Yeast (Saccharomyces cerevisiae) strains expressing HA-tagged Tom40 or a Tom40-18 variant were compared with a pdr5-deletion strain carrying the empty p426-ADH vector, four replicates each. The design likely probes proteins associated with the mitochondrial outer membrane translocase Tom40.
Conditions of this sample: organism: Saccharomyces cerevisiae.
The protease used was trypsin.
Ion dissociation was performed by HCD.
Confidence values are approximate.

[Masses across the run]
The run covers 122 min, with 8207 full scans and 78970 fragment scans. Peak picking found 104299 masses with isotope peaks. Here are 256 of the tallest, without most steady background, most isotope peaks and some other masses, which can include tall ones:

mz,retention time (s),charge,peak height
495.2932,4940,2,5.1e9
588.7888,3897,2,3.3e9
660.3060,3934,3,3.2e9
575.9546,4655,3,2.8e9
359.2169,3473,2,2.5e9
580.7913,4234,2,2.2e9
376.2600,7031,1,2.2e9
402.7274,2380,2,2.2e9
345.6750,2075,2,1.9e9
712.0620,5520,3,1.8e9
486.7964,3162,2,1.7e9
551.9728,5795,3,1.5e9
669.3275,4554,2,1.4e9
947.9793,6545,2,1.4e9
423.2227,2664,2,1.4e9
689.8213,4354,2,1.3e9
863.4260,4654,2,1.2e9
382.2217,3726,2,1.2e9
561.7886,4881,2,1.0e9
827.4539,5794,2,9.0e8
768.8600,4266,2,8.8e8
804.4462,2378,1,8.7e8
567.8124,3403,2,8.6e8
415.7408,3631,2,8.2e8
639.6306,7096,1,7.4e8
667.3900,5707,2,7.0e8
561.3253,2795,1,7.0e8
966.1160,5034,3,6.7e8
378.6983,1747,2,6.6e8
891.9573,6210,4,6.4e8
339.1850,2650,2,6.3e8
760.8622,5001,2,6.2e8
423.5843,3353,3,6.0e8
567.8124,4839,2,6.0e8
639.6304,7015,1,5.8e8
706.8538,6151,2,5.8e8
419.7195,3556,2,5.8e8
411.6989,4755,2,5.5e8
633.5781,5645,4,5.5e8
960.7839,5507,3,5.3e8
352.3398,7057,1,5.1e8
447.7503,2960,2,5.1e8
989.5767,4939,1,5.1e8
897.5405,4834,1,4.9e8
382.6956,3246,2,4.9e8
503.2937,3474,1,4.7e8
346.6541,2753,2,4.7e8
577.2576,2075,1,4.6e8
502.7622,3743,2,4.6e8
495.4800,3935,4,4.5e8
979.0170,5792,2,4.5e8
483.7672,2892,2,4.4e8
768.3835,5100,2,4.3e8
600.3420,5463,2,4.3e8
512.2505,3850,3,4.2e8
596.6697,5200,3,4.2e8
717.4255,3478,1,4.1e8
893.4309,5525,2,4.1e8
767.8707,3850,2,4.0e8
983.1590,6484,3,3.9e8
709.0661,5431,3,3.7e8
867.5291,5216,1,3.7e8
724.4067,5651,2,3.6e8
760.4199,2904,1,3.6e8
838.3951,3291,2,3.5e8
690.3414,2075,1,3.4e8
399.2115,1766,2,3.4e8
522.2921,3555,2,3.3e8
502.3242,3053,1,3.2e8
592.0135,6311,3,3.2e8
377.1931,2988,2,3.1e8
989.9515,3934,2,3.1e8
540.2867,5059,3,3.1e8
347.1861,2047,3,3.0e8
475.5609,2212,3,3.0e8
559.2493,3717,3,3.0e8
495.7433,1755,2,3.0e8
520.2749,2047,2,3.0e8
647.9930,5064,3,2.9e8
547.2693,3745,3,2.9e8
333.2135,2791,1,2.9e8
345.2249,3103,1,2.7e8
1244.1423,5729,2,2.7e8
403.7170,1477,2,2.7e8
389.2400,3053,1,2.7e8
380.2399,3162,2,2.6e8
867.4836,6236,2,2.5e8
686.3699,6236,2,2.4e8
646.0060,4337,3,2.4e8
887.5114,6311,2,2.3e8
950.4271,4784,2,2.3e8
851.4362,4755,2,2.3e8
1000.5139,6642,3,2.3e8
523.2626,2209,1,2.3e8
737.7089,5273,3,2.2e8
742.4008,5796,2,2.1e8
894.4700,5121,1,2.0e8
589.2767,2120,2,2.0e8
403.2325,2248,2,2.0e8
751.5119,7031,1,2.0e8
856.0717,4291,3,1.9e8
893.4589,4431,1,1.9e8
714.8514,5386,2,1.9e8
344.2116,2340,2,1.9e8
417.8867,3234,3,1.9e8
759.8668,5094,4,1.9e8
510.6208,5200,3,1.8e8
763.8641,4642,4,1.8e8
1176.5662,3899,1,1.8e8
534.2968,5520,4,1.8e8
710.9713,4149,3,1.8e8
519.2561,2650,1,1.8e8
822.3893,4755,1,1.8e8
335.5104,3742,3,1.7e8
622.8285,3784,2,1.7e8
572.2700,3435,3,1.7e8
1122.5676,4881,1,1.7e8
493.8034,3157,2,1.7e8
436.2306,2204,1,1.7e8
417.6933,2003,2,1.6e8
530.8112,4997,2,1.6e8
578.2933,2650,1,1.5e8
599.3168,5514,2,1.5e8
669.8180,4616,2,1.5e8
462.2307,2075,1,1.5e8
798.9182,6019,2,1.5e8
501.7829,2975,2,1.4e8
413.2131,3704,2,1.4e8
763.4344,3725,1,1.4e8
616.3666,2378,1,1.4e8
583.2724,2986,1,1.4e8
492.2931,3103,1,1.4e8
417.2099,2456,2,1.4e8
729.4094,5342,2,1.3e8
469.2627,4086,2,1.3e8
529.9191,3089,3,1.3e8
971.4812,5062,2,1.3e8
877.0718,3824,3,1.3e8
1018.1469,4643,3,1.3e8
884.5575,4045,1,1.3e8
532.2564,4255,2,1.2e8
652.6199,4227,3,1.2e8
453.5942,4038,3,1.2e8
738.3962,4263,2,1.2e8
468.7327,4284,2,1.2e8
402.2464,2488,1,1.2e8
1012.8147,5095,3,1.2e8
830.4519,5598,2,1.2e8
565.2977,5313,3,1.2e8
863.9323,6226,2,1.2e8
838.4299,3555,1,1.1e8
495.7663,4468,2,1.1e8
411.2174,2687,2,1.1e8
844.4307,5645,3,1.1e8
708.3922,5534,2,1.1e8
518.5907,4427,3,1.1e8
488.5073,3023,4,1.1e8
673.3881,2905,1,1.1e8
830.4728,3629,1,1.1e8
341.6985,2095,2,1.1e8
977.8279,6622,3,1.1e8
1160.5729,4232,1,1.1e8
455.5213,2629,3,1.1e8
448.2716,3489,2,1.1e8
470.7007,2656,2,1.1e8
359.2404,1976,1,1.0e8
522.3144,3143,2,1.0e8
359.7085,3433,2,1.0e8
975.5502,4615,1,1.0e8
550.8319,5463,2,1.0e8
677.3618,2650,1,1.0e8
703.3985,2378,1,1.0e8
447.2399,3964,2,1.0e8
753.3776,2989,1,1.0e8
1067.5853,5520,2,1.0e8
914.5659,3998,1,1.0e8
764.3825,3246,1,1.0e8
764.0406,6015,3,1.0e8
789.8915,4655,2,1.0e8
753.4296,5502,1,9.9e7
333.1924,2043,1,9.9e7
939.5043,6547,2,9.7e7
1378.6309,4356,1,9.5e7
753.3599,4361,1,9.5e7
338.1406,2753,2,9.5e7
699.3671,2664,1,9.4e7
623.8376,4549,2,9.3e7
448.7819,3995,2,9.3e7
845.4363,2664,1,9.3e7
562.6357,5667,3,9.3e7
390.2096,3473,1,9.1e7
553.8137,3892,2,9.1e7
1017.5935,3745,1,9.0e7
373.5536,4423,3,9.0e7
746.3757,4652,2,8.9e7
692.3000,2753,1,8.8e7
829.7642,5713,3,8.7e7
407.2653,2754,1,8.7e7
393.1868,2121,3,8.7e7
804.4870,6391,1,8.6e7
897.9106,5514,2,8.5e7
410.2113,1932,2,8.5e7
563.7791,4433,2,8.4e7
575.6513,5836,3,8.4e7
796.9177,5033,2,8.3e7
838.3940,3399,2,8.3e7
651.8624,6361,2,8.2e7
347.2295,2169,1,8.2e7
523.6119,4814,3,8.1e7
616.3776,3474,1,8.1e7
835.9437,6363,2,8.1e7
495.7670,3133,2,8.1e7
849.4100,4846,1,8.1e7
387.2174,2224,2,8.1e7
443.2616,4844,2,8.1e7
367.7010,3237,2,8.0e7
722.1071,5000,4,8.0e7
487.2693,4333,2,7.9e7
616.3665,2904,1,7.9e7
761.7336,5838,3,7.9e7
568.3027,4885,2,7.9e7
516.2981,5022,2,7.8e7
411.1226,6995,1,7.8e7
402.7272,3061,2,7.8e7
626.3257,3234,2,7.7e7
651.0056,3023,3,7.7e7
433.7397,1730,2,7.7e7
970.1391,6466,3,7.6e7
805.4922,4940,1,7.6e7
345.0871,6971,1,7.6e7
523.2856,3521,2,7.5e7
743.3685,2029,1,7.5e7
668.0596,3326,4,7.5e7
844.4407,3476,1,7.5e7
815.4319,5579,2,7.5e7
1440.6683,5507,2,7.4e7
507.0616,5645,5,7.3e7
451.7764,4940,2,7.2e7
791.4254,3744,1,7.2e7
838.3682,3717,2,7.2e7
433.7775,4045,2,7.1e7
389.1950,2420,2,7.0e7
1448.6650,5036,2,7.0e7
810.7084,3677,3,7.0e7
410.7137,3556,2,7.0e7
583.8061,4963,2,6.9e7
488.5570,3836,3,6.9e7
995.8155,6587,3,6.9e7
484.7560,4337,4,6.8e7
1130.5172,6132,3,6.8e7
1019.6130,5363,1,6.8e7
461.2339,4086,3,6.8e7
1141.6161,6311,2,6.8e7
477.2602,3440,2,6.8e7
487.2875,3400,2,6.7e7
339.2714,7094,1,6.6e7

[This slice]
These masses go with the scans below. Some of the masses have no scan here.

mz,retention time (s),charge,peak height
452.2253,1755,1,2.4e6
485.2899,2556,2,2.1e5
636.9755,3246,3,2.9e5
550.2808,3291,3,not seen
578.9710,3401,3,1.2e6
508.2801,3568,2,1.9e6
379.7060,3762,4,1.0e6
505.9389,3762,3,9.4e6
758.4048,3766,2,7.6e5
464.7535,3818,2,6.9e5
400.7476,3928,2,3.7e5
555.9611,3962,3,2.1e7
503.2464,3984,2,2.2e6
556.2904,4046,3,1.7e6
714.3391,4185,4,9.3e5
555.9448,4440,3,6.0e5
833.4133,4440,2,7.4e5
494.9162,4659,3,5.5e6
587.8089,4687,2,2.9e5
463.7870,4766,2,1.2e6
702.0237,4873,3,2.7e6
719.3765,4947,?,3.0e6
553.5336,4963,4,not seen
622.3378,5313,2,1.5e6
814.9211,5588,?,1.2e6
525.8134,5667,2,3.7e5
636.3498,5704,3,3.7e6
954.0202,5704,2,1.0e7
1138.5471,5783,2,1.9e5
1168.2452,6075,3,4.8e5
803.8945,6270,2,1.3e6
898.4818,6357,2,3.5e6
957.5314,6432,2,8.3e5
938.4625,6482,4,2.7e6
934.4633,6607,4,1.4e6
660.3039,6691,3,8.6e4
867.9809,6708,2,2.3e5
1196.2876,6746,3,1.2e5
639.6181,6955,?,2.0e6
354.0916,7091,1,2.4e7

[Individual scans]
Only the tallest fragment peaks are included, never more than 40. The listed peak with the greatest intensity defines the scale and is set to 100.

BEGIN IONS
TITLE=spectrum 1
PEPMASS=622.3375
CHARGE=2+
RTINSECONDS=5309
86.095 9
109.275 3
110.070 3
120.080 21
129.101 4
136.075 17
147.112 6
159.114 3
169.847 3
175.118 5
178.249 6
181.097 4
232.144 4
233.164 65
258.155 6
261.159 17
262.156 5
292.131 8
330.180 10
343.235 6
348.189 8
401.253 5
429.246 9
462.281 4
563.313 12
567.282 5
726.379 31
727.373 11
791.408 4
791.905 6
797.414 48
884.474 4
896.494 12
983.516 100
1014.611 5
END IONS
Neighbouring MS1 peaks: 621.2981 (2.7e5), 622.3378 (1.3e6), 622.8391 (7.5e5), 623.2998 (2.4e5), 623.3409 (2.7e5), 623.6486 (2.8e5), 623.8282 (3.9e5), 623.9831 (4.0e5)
Match: FISVAYTLSSR
Estimated confidence: very strong, 99%
Other candidates: -
Fragment annotation:
86.095	imm(L/I)
120.080	imm(F)
136.075	imm(Y)
175.118	y1
233.164	a2
261.159	b2
262.156	y2
330.180	b3-H2O
348.189	b3
429.246	b4-H2O
563.313	y5
726.379	y6
797.414	y7
896.494	y8
983.516	y9

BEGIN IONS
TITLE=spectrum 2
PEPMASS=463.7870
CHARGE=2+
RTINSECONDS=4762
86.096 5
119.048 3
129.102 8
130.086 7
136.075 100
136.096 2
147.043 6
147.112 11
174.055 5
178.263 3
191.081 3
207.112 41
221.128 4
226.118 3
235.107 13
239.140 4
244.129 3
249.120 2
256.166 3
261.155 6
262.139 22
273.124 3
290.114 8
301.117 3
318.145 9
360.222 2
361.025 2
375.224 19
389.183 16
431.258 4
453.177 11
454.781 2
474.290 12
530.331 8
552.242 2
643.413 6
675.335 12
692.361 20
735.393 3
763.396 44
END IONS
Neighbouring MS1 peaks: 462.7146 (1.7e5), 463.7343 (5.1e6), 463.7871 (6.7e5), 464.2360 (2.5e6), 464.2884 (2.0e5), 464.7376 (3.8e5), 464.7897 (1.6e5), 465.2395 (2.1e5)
Match: unknown

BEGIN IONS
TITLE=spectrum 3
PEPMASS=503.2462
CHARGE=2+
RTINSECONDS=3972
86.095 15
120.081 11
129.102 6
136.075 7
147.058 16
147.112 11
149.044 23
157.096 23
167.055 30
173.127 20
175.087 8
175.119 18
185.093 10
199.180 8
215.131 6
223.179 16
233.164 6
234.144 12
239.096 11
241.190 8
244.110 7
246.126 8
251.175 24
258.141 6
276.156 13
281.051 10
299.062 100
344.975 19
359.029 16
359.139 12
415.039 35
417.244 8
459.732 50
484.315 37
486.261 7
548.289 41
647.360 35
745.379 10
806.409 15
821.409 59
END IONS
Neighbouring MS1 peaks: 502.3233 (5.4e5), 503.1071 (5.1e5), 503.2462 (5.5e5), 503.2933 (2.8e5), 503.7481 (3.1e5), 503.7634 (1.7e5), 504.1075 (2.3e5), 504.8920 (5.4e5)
Match: SPC[+71.0371]VMIER
Estimated confidence: strong, 90%
Other candidates: -
Fragment annotation:
86.095	imm(L/I)
157.096	a2
175.119	y1
185.093	b2
359.139	b3
417.244	y3
459.732	y7^2
548.289	y4
647.360	y5
821.409	y6

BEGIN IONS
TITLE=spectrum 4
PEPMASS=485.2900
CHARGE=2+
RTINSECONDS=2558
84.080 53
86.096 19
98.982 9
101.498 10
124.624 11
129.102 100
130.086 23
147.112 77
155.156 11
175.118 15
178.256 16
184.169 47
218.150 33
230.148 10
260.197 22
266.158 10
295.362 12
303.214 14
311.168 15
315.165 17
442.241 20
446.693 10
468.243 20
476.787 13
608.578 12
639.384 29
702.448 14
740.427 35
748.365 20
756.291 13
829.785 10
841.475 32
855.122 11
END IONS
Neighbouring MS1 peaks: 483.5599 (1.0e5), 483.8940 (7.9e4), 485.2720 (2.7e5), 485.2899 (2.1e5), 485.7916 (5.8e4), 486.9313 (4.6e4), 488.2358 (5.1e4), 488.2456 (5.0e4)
Match: KTTPNPIAK
Estimated confidence: very strong, 99%
Other candidates: -
Fragment annotation:
84.080	imm(K-NH3)
86.096	imm(L/I)
129.102	y1-H2O
130.086	y1-NH3
147.112	y1
218.150	y2
230.148	b2
311.168	b6-H2O^2
639.384	y6
740.427	y7
841.475	y8

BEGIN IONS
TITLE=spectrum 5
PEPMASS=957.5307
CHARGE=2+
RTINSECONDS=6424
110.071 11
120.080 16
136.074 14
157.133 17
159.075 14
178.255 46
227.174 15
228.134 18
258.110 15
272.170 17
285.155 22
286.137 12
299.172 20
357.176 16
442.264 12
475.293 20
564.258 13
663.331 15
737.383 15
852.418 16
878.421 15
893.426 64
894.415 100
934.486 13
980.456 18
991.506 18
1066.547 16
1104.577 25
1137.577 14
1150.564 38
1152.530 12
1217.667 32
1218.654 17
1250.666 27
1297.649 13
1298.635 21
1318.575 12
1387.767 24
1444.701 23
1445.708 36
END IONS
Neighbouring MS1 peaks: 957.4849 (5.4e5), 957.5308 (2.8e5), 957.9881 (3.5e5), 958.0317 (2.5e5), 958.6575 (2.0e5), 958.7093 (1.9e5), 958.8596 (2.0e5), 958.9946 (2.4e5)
Match: VQGLEGIIITNIVSNSEK
Estimated confidence: strong, 90%
Other candidates: -
Fragment annotation:
228.134	b2
285.155	b3
564.258	y5
663.331	y6
991.506	y9
1104.577	y10
1217.667	y11
1387.767	y13

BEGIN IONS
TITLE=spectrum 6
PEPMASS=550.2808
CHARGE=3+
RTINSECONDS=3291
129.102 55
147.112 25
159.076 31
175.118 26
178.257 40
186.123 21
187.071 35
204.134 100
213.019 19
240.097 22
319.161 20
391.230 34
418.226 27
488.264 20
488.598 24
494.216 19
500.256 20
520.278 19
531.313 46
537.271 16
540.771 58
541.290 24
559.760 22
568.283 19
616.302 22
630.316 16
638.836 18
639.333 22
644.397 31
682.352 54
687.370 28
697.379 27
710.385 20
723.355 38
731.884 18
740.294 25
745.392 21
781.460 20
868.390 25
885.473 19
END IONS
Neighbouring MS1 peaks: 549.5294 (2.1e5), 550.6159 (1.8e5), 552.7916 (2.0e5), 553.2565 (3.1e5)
Match: GEVSHDDKHIIVDGK
Estimated confidence: very strong, 99%
Other candidates: -
Fragment annotation:
129.102	y1-H2O
147.112	y1
159.076	a2
186.123	y2-H2O
187.071	b2
204.134	y2
319.161	y3
391.230	y7^2
418.226	y4
494.216	b9-H2O^2
531.313	y5
559.760	b10^2
616.302	b11^2
630.316	y11-NH3^2
638.836	y11^2
639.333	y11^2 M+1
644.397	y6
682.352	y12^2
723.355	b13^2
731.884	y13^2
740.294	b7
781.460	y7
868.390	b8

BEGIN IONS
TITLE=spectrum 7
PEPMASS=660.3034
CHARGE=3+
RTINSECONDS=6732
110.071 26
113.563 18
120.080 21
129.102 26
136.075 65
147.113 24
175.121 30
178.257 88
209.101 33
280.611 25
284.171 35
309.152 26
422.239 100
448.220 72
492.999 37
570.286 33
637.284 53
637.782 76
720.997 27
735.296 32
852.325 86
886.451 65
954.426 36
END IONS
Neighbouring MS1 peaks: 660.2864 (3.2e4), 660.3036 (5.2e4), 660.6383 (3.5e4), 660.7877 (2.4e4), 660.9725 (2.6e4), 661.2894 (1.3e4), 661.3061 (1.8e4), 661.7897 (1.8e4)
Match: unassigned

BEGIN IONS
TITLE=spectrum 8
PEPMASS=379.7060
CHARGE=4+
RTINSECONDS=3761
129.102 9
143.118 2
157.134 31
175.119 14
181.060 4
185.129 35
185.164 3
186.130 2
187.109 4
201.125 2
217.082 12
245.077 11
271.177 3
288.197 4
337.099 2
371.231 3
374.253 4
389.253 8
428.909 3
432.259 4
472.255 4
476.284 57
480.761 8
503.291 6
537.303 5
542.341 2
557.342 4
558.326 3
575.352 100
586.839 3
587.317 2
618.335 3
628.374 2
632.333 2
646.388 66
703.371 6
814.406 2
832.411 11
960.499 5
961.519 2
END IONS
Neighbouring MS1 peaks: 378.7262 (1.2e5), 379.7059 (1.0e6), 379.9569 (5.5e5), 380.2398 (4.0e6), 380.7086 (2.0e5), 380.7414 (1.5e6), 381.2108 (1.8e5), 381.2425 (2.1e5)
Match: VDEVIKEAEEAKR
Estimated confidence: very strong, 99%
Other candidates: -
Fragment annotation:
175.119	y1
187.109	a2
374.253	y3
472.255	y8-NH3^2
480.761	y8^2
503.291	y4
537.303	y9^2
586.839	y10^2
632.333	y5
703.371	y6
814.406	y7-H2O
832.411	y7
960.499	y8

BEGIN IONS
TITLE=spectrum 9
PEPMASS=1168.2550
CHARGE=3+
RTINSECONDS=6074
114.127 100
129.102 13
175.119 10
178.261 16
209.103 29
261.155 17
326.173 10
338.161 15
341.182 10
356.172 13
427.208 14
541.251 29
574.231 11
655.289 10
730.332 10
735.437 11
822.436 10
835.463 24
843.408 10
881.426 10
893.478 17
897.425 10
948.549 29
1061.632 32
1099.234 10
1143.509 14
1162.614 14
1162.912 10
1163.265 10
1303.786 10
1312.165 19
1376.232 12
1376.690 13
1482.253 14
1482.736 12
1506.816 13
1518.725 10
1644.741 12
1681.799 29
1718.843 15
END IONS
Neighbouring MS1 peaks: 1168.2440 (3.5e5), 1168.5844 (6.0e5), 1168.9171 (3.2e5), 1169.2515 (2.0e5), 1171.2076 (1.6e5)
Match: HAFANPDKPALIYEADDESDNKIITFGELLR
Estimated confidence: strong, 90%
Other candidates: -
Fragment annotation:
175.119	y1
209.103	b2
338.161	b3-H2O
341.182	int PDK
356.172	b3
427.208	b4
541.251	b5
835.463	y7
881.426	b8
948.549	y8
1061.632	y9
1303.786	y11

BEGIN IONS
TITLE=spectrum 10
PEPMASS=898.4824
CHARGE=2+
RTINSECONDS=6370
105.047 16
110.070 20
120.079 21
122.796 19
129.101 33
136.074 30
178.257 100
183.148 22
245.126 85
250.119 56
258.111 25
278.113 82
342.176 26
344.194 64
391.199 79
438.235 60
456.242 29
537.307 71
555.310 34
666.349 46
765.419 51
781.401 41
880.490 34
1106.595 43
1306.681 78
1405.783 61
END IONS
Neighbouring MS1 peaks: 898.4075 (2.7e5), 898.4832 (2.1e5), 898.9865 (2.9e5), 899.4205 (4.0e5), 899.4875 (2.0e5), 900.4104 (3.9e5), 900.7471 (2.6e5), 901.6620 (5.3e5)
Match: NYIVSLNQVVGYLGEK
Estimated confidence: strong, 90%
Other candidates: -
Fragment annotation:
129.101	y1-H2O
136.074	imm(Y)
250.119	a2
278.113	b2
342.176	int NQV
391.199	b3
666.349	y6
765.419	y7
1106.595	y10
1306.681	y12
1405.783	y13

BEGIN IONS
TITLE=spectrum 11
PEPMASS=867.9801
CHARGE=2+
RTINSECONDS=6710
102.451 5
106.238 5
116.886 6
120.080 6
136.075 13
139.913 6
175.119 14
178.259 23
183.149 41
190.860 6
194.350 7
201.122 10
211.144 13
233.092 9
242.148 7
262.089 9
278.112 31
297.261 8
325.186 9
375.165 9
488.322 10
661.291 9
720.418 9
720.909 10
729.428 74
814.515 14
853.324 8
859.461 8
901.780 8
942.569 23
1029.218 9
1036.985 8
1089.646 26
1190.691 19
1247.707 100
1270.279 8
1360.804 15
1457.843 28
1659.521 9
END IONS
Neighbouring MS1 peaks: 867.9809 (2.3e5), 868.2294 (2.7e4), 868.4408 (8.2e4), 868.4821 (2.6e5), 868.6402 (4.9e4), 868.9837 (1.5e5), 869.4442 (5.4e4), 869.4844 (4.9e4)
Match: YNPIGTFQNIVSLLR
Estimated confidence: very strong, 99%
Other candidates: -
Fragment annotation:
120.080	imm(F)
136.075	imm(Y)
175.119	y1
183.149	int PI-CO
201.122	int SL
211.144	int PI
278.112	b2
325.186	int NPI
375.165	b3
488.322	y4
720.418	y13-H2O^2
720.909	y13-NH3^2
729.428	y13^2
814.515	y7
859.461	prec-NH3^2
942.569	y8
1089.646	y9
1190.691	y10
1247.707	y11
1360.804	y12
1457.843	y13

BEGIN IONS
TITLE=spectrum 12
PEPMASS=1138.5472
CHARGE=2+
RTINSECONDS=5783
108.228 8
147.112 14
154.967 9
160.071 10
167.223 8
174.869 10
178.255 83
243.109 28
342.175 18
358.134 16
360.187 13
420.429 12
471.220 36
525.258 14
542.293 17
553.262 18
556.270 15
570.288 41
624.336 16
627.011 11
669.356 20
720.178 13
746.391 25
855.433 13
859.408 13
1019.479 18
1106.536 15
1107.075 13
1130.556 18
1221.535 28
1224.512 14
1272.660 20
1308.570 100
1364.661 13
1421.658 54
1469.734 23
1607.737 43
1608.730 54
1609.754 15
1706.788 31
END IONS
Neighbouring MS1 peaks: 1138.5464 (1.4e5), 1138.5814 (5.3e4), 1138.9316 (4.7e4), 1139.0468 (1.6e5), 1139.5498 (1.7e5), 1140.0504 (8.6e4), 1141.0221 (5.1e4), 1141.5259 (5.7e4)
Match: LDNQVVWISSDSGENWEAVK
Estimated confidence: strong, 90%
Other candidates: -
Fragment annotation:
147.112	y1
243.109	int NQ
342.175	int NQV
358.134	int DNQ
471.220	b4
542.293	a5
553.262	b5-NH3
570.288	b5
669.356	b6
746.391	y6
855.433	b7
1019.479	y9
1221.535	y11
1308.570	y12
1421.658	y13
1607.737	y14
1608.730	y14 M+1
1706.788	y15

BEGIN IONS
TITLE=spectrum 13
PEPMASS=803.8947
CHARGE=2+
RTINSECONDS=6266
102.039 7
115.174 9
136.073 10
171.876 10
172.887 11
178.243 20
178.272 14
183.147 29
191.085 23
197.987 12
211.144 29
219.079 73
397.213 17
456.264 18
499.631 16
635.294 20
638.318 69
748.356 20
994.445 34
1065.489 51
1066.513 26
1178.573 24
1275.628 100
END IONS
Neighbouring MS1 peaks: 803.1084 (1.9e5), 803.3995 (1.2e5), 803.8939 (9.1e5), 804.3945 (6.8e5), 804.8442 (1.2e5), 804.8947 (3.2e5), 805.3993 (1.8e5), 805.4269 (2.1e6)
Match: SMIPLADMLNADTSK
Estimated confidence: strong, 90%
Other candidates: -
Fragment annotation:
191.085	a2
211.144	int IP
219.079	b2
635.294	y6
638.318	y12^2
994.445	y9
1065.489	y10
1178.573	y11
1275.628	y12

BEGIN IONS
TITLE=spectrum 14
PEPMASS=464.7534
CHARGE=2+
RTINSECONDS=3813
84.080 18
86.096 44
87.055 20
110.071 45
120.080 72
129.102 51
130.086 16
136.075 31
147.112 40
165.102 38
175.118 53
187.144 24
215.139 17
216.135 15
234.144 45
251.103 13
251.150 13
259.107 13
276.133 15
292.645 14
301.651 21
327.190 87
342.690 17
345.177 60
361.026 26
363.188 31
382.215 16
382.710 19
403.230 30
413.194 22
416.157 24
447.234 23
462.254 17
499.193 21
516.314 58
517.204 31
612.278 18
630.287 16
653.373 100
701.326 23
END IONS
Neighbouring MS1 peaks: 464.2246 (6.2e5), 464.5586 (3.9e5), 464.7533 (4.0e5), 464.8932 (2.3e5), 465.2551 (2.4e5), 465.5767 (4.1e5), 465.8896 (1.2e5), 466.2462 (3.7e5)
Match: FQHLLDR
Estimated confidence: weak, 50%
Other candidates: -
Fragment annotation:
86.096	imm(L/I)
110.071	imm(H)
120.080	imm(F)
175.118	y1
251.150	int HL
259.107	b2-NH3
276.133	b2
327.190	y5^2
382.215	y6-H2O^2
382.710	y6-NH3^2
403.230	y3
413.194	b3
516.314	y4
653.373	y5

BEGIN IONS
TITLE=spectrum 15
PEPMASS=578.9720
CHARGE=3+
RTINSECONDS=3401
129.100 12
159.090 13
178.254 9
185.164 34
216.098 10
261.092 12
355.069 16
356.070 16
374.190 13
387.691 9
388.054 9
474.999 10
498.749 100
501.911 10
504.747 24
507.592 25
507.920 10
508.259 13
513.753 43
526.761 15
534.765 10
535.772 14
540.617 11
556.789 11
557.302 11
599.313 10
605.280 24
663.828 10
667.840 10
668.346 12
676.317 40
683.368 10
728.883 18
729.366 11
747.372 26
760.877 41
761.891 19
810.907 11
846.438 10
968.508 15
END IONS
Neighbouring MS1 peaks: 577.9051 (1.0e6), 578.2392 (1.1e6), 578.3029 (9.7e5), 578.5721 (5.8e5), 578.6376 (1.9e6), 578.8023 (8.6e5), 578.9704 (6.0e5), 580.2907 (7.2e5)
Match: LVWHQHGKPQDM[Oxidation]LK with an M+2 precursor
Estimated confidence: strong, 85%
Other candidates: -
Fragment annotation:
159.090	imm(W)
185.164	a2
374.190	y6^2
526.761	y9-NH3^2
599.313	y10^2
663.828	b11^2
667.840	y11^2
668.346	y11^2 M+1
729.366	y6-H2O
747.372	y6
760.877	y12^2
968.508	b8-H2O

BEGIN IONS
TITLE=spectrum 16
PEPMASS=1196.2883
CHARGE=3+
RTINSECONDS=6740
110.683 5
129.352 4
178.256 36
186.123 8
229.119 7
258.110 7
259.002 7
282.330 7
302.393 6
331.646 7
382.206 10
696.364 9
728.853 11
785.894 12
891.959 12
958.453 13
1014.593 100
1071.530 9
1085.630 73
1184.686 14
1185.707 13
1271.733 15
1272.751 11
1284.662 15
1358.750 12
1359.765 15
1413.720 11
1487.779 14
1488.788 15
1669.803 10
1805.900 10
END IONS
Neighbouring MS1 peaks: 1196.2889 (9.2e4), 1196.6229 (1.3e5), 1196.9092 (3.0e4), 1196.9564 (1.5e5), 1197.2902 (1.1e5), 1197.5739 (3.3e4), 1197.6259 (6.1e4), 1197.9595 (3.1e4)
Match: NVPGINSLNFDIEQQIMSVESSVAPSTIINTLR
Estimated confidence: strong, 90%
Other candidates: -
Fragment annotation:
186.123	a2
229.119	int DI
258.110	int EQ
382.206	int PGIN
1014.593	y9
1085.630	y10
1184.686	y11
1271.733	y12
1284.662	b12
1358.750	y13
1359.765	y13 M+1
1413.720	b13
1487.779	y14
1488.788	y14 M+1
1669.803	b15

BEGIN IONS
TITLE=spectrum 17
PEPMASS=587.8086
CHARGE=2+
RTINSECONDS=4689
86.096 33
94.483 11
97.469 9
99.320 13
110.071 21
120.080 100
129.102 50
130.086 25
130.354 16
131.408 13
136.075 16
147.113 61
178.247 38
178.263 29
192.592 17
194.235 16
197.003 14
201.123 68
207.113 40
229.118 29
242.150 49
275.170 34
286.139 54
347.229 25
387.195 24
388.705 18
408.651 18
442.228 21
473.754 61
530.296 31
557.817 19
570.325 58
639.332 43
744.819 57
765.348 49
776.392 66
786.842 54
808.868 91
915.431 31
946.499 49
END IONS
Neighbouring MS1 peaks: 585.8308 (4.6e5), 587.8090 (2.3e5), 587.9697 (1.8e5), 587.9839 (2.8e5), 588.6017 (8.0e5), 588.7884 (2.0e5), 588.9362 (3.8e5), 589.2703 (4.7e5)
Match: DLGLHDYTLK
Estimated confidence: very strong, 99%
Other candidates: -
Fragment annotation:
86.096	imm(L/I)
110.071	imm(H)
129.102	y1-H2O
130.086	y1-NH3
136.075	imm(Y)
147.113	y1
201.123	a2
229.118	b2
286.139	b3
388.705	y6^2
473.754	y8^2
530.296	y9^2
639.332	y5
776.392	y6
915.431	b8
946.499	y8

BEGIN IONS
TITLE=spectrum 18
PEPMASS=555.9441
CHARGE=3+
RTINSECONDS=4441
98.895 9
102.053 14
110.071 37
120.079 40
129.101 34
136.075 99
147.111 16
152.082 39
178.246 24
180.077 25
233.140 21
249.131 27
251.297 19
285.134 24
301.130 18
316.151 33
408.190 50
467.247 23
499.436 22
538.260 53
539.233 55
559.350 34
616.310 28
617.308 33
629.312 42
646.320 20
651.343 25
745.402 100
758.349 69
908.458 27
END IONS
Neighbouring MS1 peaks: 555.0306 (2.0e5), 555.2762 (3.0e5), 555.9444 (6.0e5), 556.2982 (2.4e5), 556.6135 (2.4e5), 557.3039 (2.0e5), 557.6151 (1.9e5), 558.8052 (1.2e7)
Match: KIEEEEYGEDAILK
Estimated confidence: strong, 85%
Other candidates: -
Fragment annotation:
102.053	imm(E)
129.101	y1-H2O
136.075	imm(Y)
147.111	y1
559.350	y5
629.312	b5
745.402	y7
758.349	b6
908.458	y8

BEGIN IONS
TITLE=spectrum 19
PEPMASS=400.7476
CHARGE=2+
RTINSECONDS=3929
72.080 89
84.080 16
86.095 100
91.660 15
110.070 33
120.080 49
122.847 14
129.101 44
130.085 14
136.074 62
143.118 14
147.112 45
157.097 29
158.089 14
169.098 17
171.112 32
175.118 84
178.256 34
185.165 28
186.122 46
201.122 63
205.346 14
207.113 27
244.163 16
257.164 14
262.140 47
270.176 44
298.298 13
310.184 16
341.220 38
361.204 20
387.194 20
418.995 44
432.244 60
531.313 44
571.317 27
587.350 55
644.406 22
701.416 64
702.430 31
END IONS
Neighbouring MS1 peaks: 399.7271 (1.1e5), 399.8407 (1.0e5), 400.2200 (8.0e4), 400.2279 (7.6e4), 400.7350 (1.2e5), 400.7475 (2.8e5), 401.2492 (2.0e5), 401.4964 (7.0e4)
Match: VGLVAVDK
Estimated confidence: strong, 95%
Other candidates: -
Fragment annotation:
72.080	imm(V)
84.080	imm(K-NH3)
86.095	imm(L/I)
129.101	a2
130.085	y1-NH3
143.118	int GL-CO
147.112	y1
157.097	b2
171.112	int GL
262.140	y2
270.176	b3
341.220	int GLVA
361.204	y3
432.244	y4
531.313	y5
644.406	y6
701.416	y7

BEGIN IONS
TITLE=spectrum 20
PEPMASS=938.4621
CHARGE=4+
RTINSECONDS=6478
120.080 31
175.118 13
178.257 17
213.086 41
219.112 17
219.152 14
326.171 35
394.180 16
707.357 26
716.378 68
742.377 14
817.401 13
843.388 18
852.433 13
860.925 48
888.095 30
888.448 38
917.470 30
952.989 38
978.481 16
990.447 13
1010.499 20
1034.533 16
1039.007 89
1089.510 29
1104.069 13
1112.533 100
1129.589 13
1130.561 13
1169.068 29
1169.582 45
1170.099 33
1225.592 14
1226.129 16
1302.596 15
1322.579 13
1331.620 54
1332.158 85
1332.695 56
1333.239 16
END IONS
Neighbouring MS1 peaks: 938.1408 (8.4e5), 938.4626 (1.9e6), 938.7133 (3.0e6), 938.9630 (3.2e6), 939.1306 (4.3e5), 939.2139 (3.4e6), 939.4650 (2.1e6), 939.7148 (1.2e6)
Match: FASAGYM[Oxidation]VFVPDILFGDAISSDKPIDRDAWFQR
Estimated confidence: strong, 90%
Other candidates: -
Fragment annotation:
120.080	imm(F)
175.118	y1
213.086	int PD
219.112	b2
326.171	int PDI
394.180	int M[Oxidation]VF
707.357	y5
716.378	y11^2
817.401	y13^2
860.925	y14^2
917.470	y15^2
952.989	y16^2
978.481	y7
990.447	b9
1010.499	y17^2
1039.007	y18^2
1089.510	b10
1112.533	y19^2
1169.068	y20^2

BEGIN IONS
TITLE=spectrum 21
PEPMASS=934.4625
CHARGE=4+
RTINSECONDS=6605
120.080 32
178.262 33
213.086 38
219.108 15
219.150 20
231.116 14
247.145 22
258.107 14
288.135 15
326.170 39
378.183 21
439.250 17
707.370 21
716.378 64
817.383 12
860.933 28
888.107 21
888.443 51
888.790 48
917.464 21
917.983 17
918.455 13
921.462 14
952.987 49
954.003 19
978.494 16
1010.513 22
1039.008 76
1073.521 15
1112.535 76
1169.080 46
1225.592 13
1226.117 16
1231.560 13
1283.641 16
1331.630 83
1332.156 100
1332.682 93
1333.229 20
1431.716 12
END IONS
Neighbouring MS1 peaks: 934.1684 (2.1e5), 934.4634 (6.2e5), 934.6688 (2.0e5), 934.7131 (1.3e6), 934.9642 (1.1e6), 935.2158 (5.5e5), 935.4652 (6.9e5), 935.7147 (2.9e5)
Relative to scan 20, this peptide measures about 16.00 Da lighter. Recurring here: scan 20's y11^2, y14^2, y15^2, y16^2, y17^2, y18^2, y19^2 and y20^2. Shifted by that mass: that scan's b10 to 1073.521.
Match: FASAGYMVFVPDILFGDAISSDKPIDRDAWFQR
Estimated confidence: strong, 90%
Other candidates: -
Fragment annotation:
120.080	imm(F)
288.135	b3-H2O
326.170	int PDI
378.183	int MVF
707.370	y5
716.378	y11^2
860.933	y14^2
888.107	y23^3
888.443	y23^3 M+1
917.464	y15^2
952.987	y16^2
978.494	y7
1010.513	y17^2
1039.008	y18^2
1073.521	b10
1112.535	y19^2
1169.080	y20^2

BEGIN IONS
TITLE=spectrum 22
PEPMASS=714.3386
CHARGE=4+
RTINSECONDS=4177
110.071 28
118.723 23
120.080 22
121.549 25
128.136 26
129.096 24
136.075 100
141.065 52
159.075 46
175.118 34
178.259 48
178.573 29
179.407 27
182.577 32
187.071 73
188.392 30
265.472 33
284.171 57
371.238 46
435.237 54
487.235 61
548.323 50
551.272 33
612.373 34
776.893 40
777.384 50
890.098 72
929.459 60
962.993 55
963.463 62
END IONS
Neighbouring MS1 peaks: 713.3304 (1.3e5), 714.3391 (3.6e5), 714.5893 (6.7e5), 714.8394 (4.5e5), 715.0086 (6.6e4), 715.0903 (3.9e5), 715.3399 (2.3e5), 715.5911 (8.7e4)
Match: no peptide assigned

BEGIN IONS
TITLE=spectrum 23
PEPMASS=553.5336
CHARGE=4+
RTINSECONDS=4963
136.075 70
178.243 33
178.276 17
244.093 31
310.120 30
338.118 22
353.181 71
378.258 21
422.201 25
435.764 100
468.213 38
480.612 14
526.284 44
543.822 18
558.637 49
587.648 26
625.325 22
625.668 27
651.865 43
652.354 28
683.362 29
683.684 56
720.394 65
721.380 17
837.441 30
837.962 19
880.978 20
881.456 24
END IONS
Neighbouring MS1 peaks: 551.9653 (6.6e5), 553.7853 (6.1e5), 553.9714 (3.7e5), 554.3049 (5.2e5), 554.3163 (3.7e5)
Match: YC[+71.0371]ISPHHGFLDDRLPLTR
Estimated confidence: strong, 90%
Other candidates: -
Fragment annotation:
136.075	imm(Y)
310.120	a2
338.118	b2
435.764	y7^2
526.284	y13^3
558.637	y14^3
587.648	y15^3
651.865	y11^2
683.362	y17^3
720.394	y12^2

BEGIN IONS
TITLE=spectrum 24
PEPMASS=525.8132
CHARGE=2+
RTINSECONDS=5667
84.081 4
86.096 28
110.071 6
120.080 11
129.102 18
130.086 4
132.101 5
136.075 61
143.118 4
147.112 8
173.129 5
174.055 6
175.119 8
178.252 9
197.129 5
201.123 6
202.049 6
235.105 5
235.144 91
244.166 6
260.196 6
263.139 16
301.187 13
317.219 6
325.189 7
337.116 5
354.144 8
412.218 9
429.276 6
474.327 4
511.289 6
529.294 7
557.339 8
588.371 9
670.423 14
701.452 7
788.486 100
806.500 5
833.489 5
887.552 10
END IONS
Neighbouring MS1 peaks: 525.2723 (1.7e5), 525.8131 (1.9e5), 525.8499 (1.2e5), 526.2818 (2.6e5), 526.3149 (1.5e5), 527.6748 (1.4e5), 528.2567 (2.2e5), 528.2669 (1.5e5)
Match: YVSLNTLLK
Estimated confidence: very strong, 99%
Other candidates: -
Fragment annotation:
84.081	imm(K-NH3)
86.096	imm(L/I)
129.102	y1-H2O
130.086	y1-NH3
136.075	imm(Y)
147.112	y1
173.129	int SL-CO
201.123	int SL
235.144	a2
260.196	y2
263.139	b2
474.327	y4
588.371	y5
701.452	y6
788.486	y7
887.552	y8

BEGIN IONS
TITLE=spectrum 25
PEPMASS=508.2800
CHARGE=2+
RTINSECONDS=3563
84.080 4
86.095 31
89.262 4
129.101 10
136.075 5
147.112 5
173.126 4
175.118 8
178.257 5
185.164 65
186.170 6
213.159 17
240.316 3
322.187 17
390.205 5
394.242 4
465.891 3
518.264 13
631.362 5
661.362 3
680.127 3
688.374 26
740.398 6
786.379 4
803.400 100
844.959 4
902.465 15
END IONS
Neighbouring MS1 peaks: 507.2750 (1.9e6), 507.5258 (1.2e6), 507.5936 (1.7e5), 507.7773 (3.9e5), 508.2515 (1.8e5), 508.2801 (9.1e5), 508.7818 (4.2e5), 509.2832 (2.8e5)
Match: IVN[Deamidated]GLQNTR
Estimated confidence: very strong, 99%
Other candidates: -
Fragment annotation:
86.095	imm(L/I)
175.118	y1
185.164	a2
213.159	b2
390.205	y3
518.264	y4
631.362	y5
688.374	y6
740.398	b7
786.379	y7-NH3
803.400	y7
902.465	y8

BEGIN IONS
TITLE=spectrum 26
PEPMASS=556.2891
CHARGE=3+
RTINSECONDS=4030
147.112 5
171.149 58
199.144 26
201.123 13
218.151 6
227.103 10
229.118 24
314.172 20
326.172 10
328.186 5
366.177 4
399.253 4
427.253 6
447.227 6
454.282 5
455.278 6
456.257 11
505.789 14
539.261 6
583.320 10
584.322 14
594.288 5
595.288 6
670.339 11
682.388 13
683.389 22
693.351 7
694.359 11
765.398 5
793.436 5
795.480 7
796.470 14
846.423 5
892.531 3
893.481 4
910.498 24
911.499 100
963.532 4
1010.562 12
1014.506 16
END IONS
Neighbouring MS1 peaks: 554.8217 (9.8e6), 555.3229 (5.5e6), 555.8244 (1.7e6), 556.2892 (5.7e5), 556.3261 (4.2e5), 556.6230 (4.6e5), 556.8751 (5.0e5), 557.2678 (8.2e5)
Match: VEVPEVPAPTKN[Deamidated]EEK
Estimated confidence: weak, 50%
Other candidates: -
Fragment annotation:
147.112	y1
201.123	a2
229.118	b2
328.186	b3
366.177	y6-H2O^2
447.227	y12^3
670.339	y12^2
846.423	y7
1014.506	y9

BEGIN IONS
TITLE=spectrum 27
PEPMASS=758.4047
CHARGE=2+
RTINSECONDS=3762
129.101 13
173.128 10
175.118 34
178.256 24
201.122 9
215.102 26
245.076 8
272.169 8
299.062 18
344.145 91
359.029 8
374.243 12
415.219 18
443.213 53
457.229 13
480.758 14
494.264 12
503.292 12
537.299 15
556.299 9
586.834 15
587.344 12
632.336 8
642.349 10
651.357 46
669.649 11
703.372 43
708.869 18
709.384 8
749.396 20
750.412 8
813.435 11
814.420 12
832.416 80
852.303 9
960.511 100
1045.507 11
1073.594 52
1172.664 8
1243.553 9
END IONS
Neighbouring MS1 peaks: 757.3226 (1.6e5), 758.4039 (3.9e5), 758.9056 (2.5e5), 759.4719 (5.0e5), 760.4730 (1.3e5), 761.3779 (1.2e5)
Same neutral mass as scan 8, in a different charge state and at about the same time. Recurring here: that scan's y4, y5, y6, y7, y8, y8^2, y9^2 and y10^2.
Match: VDEVIKEAEEAKR
Estimated confidence: very strong, 99%
Other candidates: -
Fragment annotation:
175.118	y1
215.102	b2
245.076	int DE
344.145	b3
415.219	a4
443.213	b4
457.229	int DEVI
480.758	y8^2
503.292	y4
537.299	y9^2
556.299	b5
586.834	y10^2
632.336	y5
642.349	y11-H2O^2
651.357	y11^2
703.372	y6
708.869	y12^2
749.396	prec-H2O^2
813.435	b7
832.416	y7
960.511	y8
1073.594	y9
1172.664	y10

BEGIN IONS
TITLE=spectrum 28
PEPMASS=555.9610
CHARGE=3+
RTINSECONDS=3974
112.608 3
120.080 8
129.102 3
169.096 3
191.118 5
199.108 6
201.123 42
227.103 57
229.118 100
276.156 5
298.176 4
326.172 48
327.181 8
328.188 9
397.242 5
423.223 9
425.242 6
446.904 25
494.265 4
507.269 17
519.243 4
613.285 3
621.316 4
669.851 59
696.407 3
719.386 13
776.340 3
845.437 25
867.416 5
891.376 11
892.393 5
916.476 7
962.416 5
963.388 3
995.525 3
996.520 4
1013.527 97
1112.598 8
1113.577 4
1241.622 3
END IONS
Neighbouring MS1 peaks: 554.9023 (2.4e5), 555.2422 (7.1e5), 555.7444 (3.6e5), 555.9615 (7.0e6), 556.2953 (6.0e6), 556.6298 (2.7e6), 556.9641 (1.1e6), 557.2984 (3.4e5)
Match: VEVPEVPAPTKNEEK
Estimated confidence: very strong, 99%
Other candidates: -
Fragment annotation:
129.102	y1-H2O
169.096	int PA
199.108	int PT
201.123	a2
227.103	int PE
229.118	b2
276.156	y2
326.172	int EVP
328.188	b3
423.223	y7^2
425.242	b4
446.904	y12^3
494.265	int PEVPA
507.269	y9^2
519.243	y4
669.851	y12^2
719.386	y13^2
845.437	y7
916.476	y8
995.525	y9-H2O
996.520	y9-H2O M+1
1013.527	y9
1112.598	y10

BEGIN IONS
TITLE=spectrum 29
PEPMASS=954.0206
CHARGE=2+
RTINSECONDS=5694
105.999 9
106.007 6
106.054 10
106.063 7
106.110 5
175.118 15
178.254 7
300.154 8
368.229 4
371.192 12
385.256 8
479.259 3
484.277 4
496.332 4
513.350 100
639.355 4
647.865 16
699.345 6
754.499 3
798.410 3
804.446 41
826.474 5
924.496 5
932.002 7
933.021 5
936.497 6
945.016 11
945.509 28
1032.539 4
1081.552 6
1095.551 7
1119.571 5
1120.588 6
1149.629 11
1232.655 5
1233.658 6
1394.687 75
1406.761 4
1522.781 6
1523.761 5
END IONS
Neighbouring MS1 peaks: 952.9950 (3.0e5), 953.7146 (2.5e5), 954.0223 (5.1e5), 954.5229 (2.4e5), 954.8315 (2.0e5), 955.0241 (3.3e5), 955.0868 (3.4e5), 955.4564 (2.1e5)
Match: AIDAIEQPSRPTDKPLR
Estimated confidence: very strong, 99%
Other candidates: -
Fragment annotation:
175.118	y1
300.154	b3
368.229	y3-NH3
371.192	b4
385.256	y3
484.277	b5
513.350	y4
639.355	y11-NH3^2
647.865	y11^2
804.446	y14^2
826.474	y7
945.016	prec-H2O^2
945.509	prec-NH3^2
1081.552	b10
1149.629	y10-NH3
1394.687	b13
1522.781	b14

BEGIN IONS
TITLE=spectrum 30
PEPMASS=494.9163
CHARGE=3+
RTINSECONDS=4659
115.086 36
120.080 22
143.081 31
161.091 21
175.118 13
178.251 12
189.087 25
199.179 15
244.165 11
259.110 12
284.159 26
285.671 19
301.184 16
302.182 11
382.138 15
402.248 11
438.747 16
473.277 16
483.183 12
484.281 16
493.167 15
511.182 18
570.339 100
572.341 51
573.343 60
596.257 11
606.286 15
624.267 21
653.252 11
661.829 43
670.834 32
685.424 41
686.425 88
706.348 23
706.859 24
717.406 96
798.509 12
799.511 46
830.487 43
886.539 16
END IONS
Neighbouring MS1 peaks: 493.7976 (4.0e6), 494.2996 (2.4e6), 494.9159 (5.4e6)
Match: AAEEDHIFPANLR
Estimated confidence: very strong, 99%
Other candidates: -
Fragment annotation:
115.086	a2
120.080	imm(F)
143.081	b2
175.118	y1
285.671	y5^2
382.138	int EDH
402.248	y3
473.277	y4
484.281	y8^2
570.339	y5
653.252	b6
661.829	y11-H2O^2
670.834	y11^2
706.348	y12^2
717.406	y6
830.487	y7

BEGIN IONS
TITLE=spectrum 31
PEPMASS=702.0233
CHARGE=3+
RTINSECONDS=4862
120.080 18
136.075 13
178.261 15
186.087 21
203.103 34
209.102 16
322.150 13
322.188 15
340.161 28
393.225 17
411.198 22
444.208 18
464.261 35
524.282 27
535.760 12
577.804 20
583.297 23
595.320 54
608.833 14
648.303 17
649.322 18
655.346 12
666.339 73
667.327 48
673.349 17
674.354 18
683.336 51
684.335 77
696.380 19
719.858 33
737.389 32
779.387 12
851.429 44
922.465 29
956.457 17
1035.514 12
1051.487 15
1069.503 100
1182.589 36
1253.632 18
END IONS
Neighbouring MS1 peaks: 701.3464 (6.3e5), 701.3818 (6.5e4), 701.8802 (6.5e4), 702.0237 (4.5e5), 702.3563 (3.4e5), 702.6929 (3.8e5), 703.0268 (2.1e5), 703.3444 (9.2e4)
Match: FAVQHISGDGGLANAAAIAHPS
Estimated confidence: very strong, 99%
Other candidates: -
Fragment annotation:
120.080	imm(F)
186.087	int AN
203.103	y2
209.102	int AH
322.150	y3-H2O
322.188	int IAH
340.161	y3
393.225	int AIAH
411.198	y4
524.282	y5
583.297	b5
595.320	y6
684.335	b14^2
696.380	b6
719.858	b15^2
737.389	y8
851.429	y9
922.465	y10
1051.487	b11-H2O
1069.503	b11
1182.589	b12
1253.632	b13

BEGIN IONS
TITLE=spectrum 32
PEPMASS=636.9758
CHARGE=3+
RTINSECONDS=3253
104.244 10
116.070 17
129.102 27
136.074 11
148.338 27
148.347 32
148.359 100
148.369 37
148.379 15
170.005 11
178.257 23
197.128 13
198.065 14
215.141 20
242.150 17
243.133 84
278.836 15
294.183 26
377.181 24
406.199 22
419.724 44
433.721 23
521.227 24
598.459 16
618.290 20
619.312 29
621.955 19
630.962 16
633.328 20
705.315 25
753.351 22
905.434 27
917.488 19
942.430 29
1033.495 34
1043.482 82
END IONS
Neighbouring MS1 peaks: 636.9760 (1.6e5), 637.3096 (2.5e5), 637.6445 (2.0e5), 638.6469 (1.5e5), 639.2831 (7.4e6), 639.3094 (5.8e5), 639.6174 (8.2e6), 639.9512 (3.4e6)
Match: KKEDDHITSSSC[+71.0371]NFVK
Estimated confidence: strong, 90%
Other candidates: -
Fragment annotation:
129.102	b2^2
197.128	y3^2
377.181	b6^2
433.721	b7^2
753.351	b6
942.430	y8
1043.482	y9

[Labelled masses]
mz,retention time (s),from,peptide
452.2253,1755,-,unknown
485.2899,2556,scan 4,KTTPNPIAK
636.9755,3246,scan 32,KKEDDHITSSSC[+71.0371]NFVK
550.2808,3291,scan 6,GEVSHDDKHIIVDGK
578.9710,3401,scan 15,LVWHQHGKPQDM[Oxidation]LK with an M+2 precursor
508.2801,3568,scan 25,IVN[Deamidated]GLQNTR
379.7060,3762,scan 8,VDEVIKEAEEAKR
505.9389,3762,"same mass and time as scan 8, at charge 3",VDEVIKEAEEAKR
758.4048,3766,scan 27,VDEVIKEAEEAKR
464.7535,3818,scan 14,FQHLLDR (only a guess)
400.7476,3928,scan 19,VGLVAVDK
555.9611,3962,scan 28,VEVPEVPAPTKNEEK
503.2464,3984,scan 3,SPC[+71.0371]VMIER
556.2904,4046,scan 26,VEVPEVPAPTKN[Deamidated]EEK (uncertain)
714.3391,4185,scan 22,unknown
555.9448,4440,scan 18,KIEEEEYGEDAILK
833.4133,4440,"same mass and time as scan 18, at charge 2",KIEEEEYGEDAILK
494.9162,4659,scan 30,AAEEDHIFPANLR
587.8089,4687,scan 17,DLGLHDYTLK
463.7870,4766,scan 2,unknown
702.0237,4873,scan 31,FAVQHISGDGGLANAAAIAHPS
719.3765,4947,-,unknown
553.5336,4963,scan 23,YC[+71.0371]ISPHHGFLDDRLPLTR
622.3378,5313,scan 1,FISVAYTLSSR
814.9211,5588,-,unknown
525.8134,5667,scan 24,YVSLNTLLK
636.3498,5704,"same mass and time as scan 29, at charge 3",AIDAIEQPSRPTDKPLR
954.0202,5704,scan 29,AIDAIEQPSRPTDKPLR
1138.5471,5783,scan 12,LDNQVVWISSDSGENWEAVK
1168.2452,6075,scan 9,HAFANPDKPALIYEADDESDNKIITFGELLR
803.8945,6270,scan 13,SMIPLADMLNADTSK
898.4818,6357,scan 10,NYIVSLNQVVGYLGEK
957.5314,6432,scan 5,VQGLEGIIITNIVSNSEK
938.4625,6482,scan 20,FASAGYM[Oxidation]VFVPDILFGDAISSDKPIDRDAWFQR
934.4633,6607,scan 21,FASAGYMVFVPDILFGDAISSDKPIDRDAWFQR
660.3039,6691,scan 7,unknown
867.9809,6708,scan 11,YNPIGTFQNIVSLLR
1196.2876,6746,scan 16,NVPGINSLNFDIEQQIMSVESSVAPSTIINTLR
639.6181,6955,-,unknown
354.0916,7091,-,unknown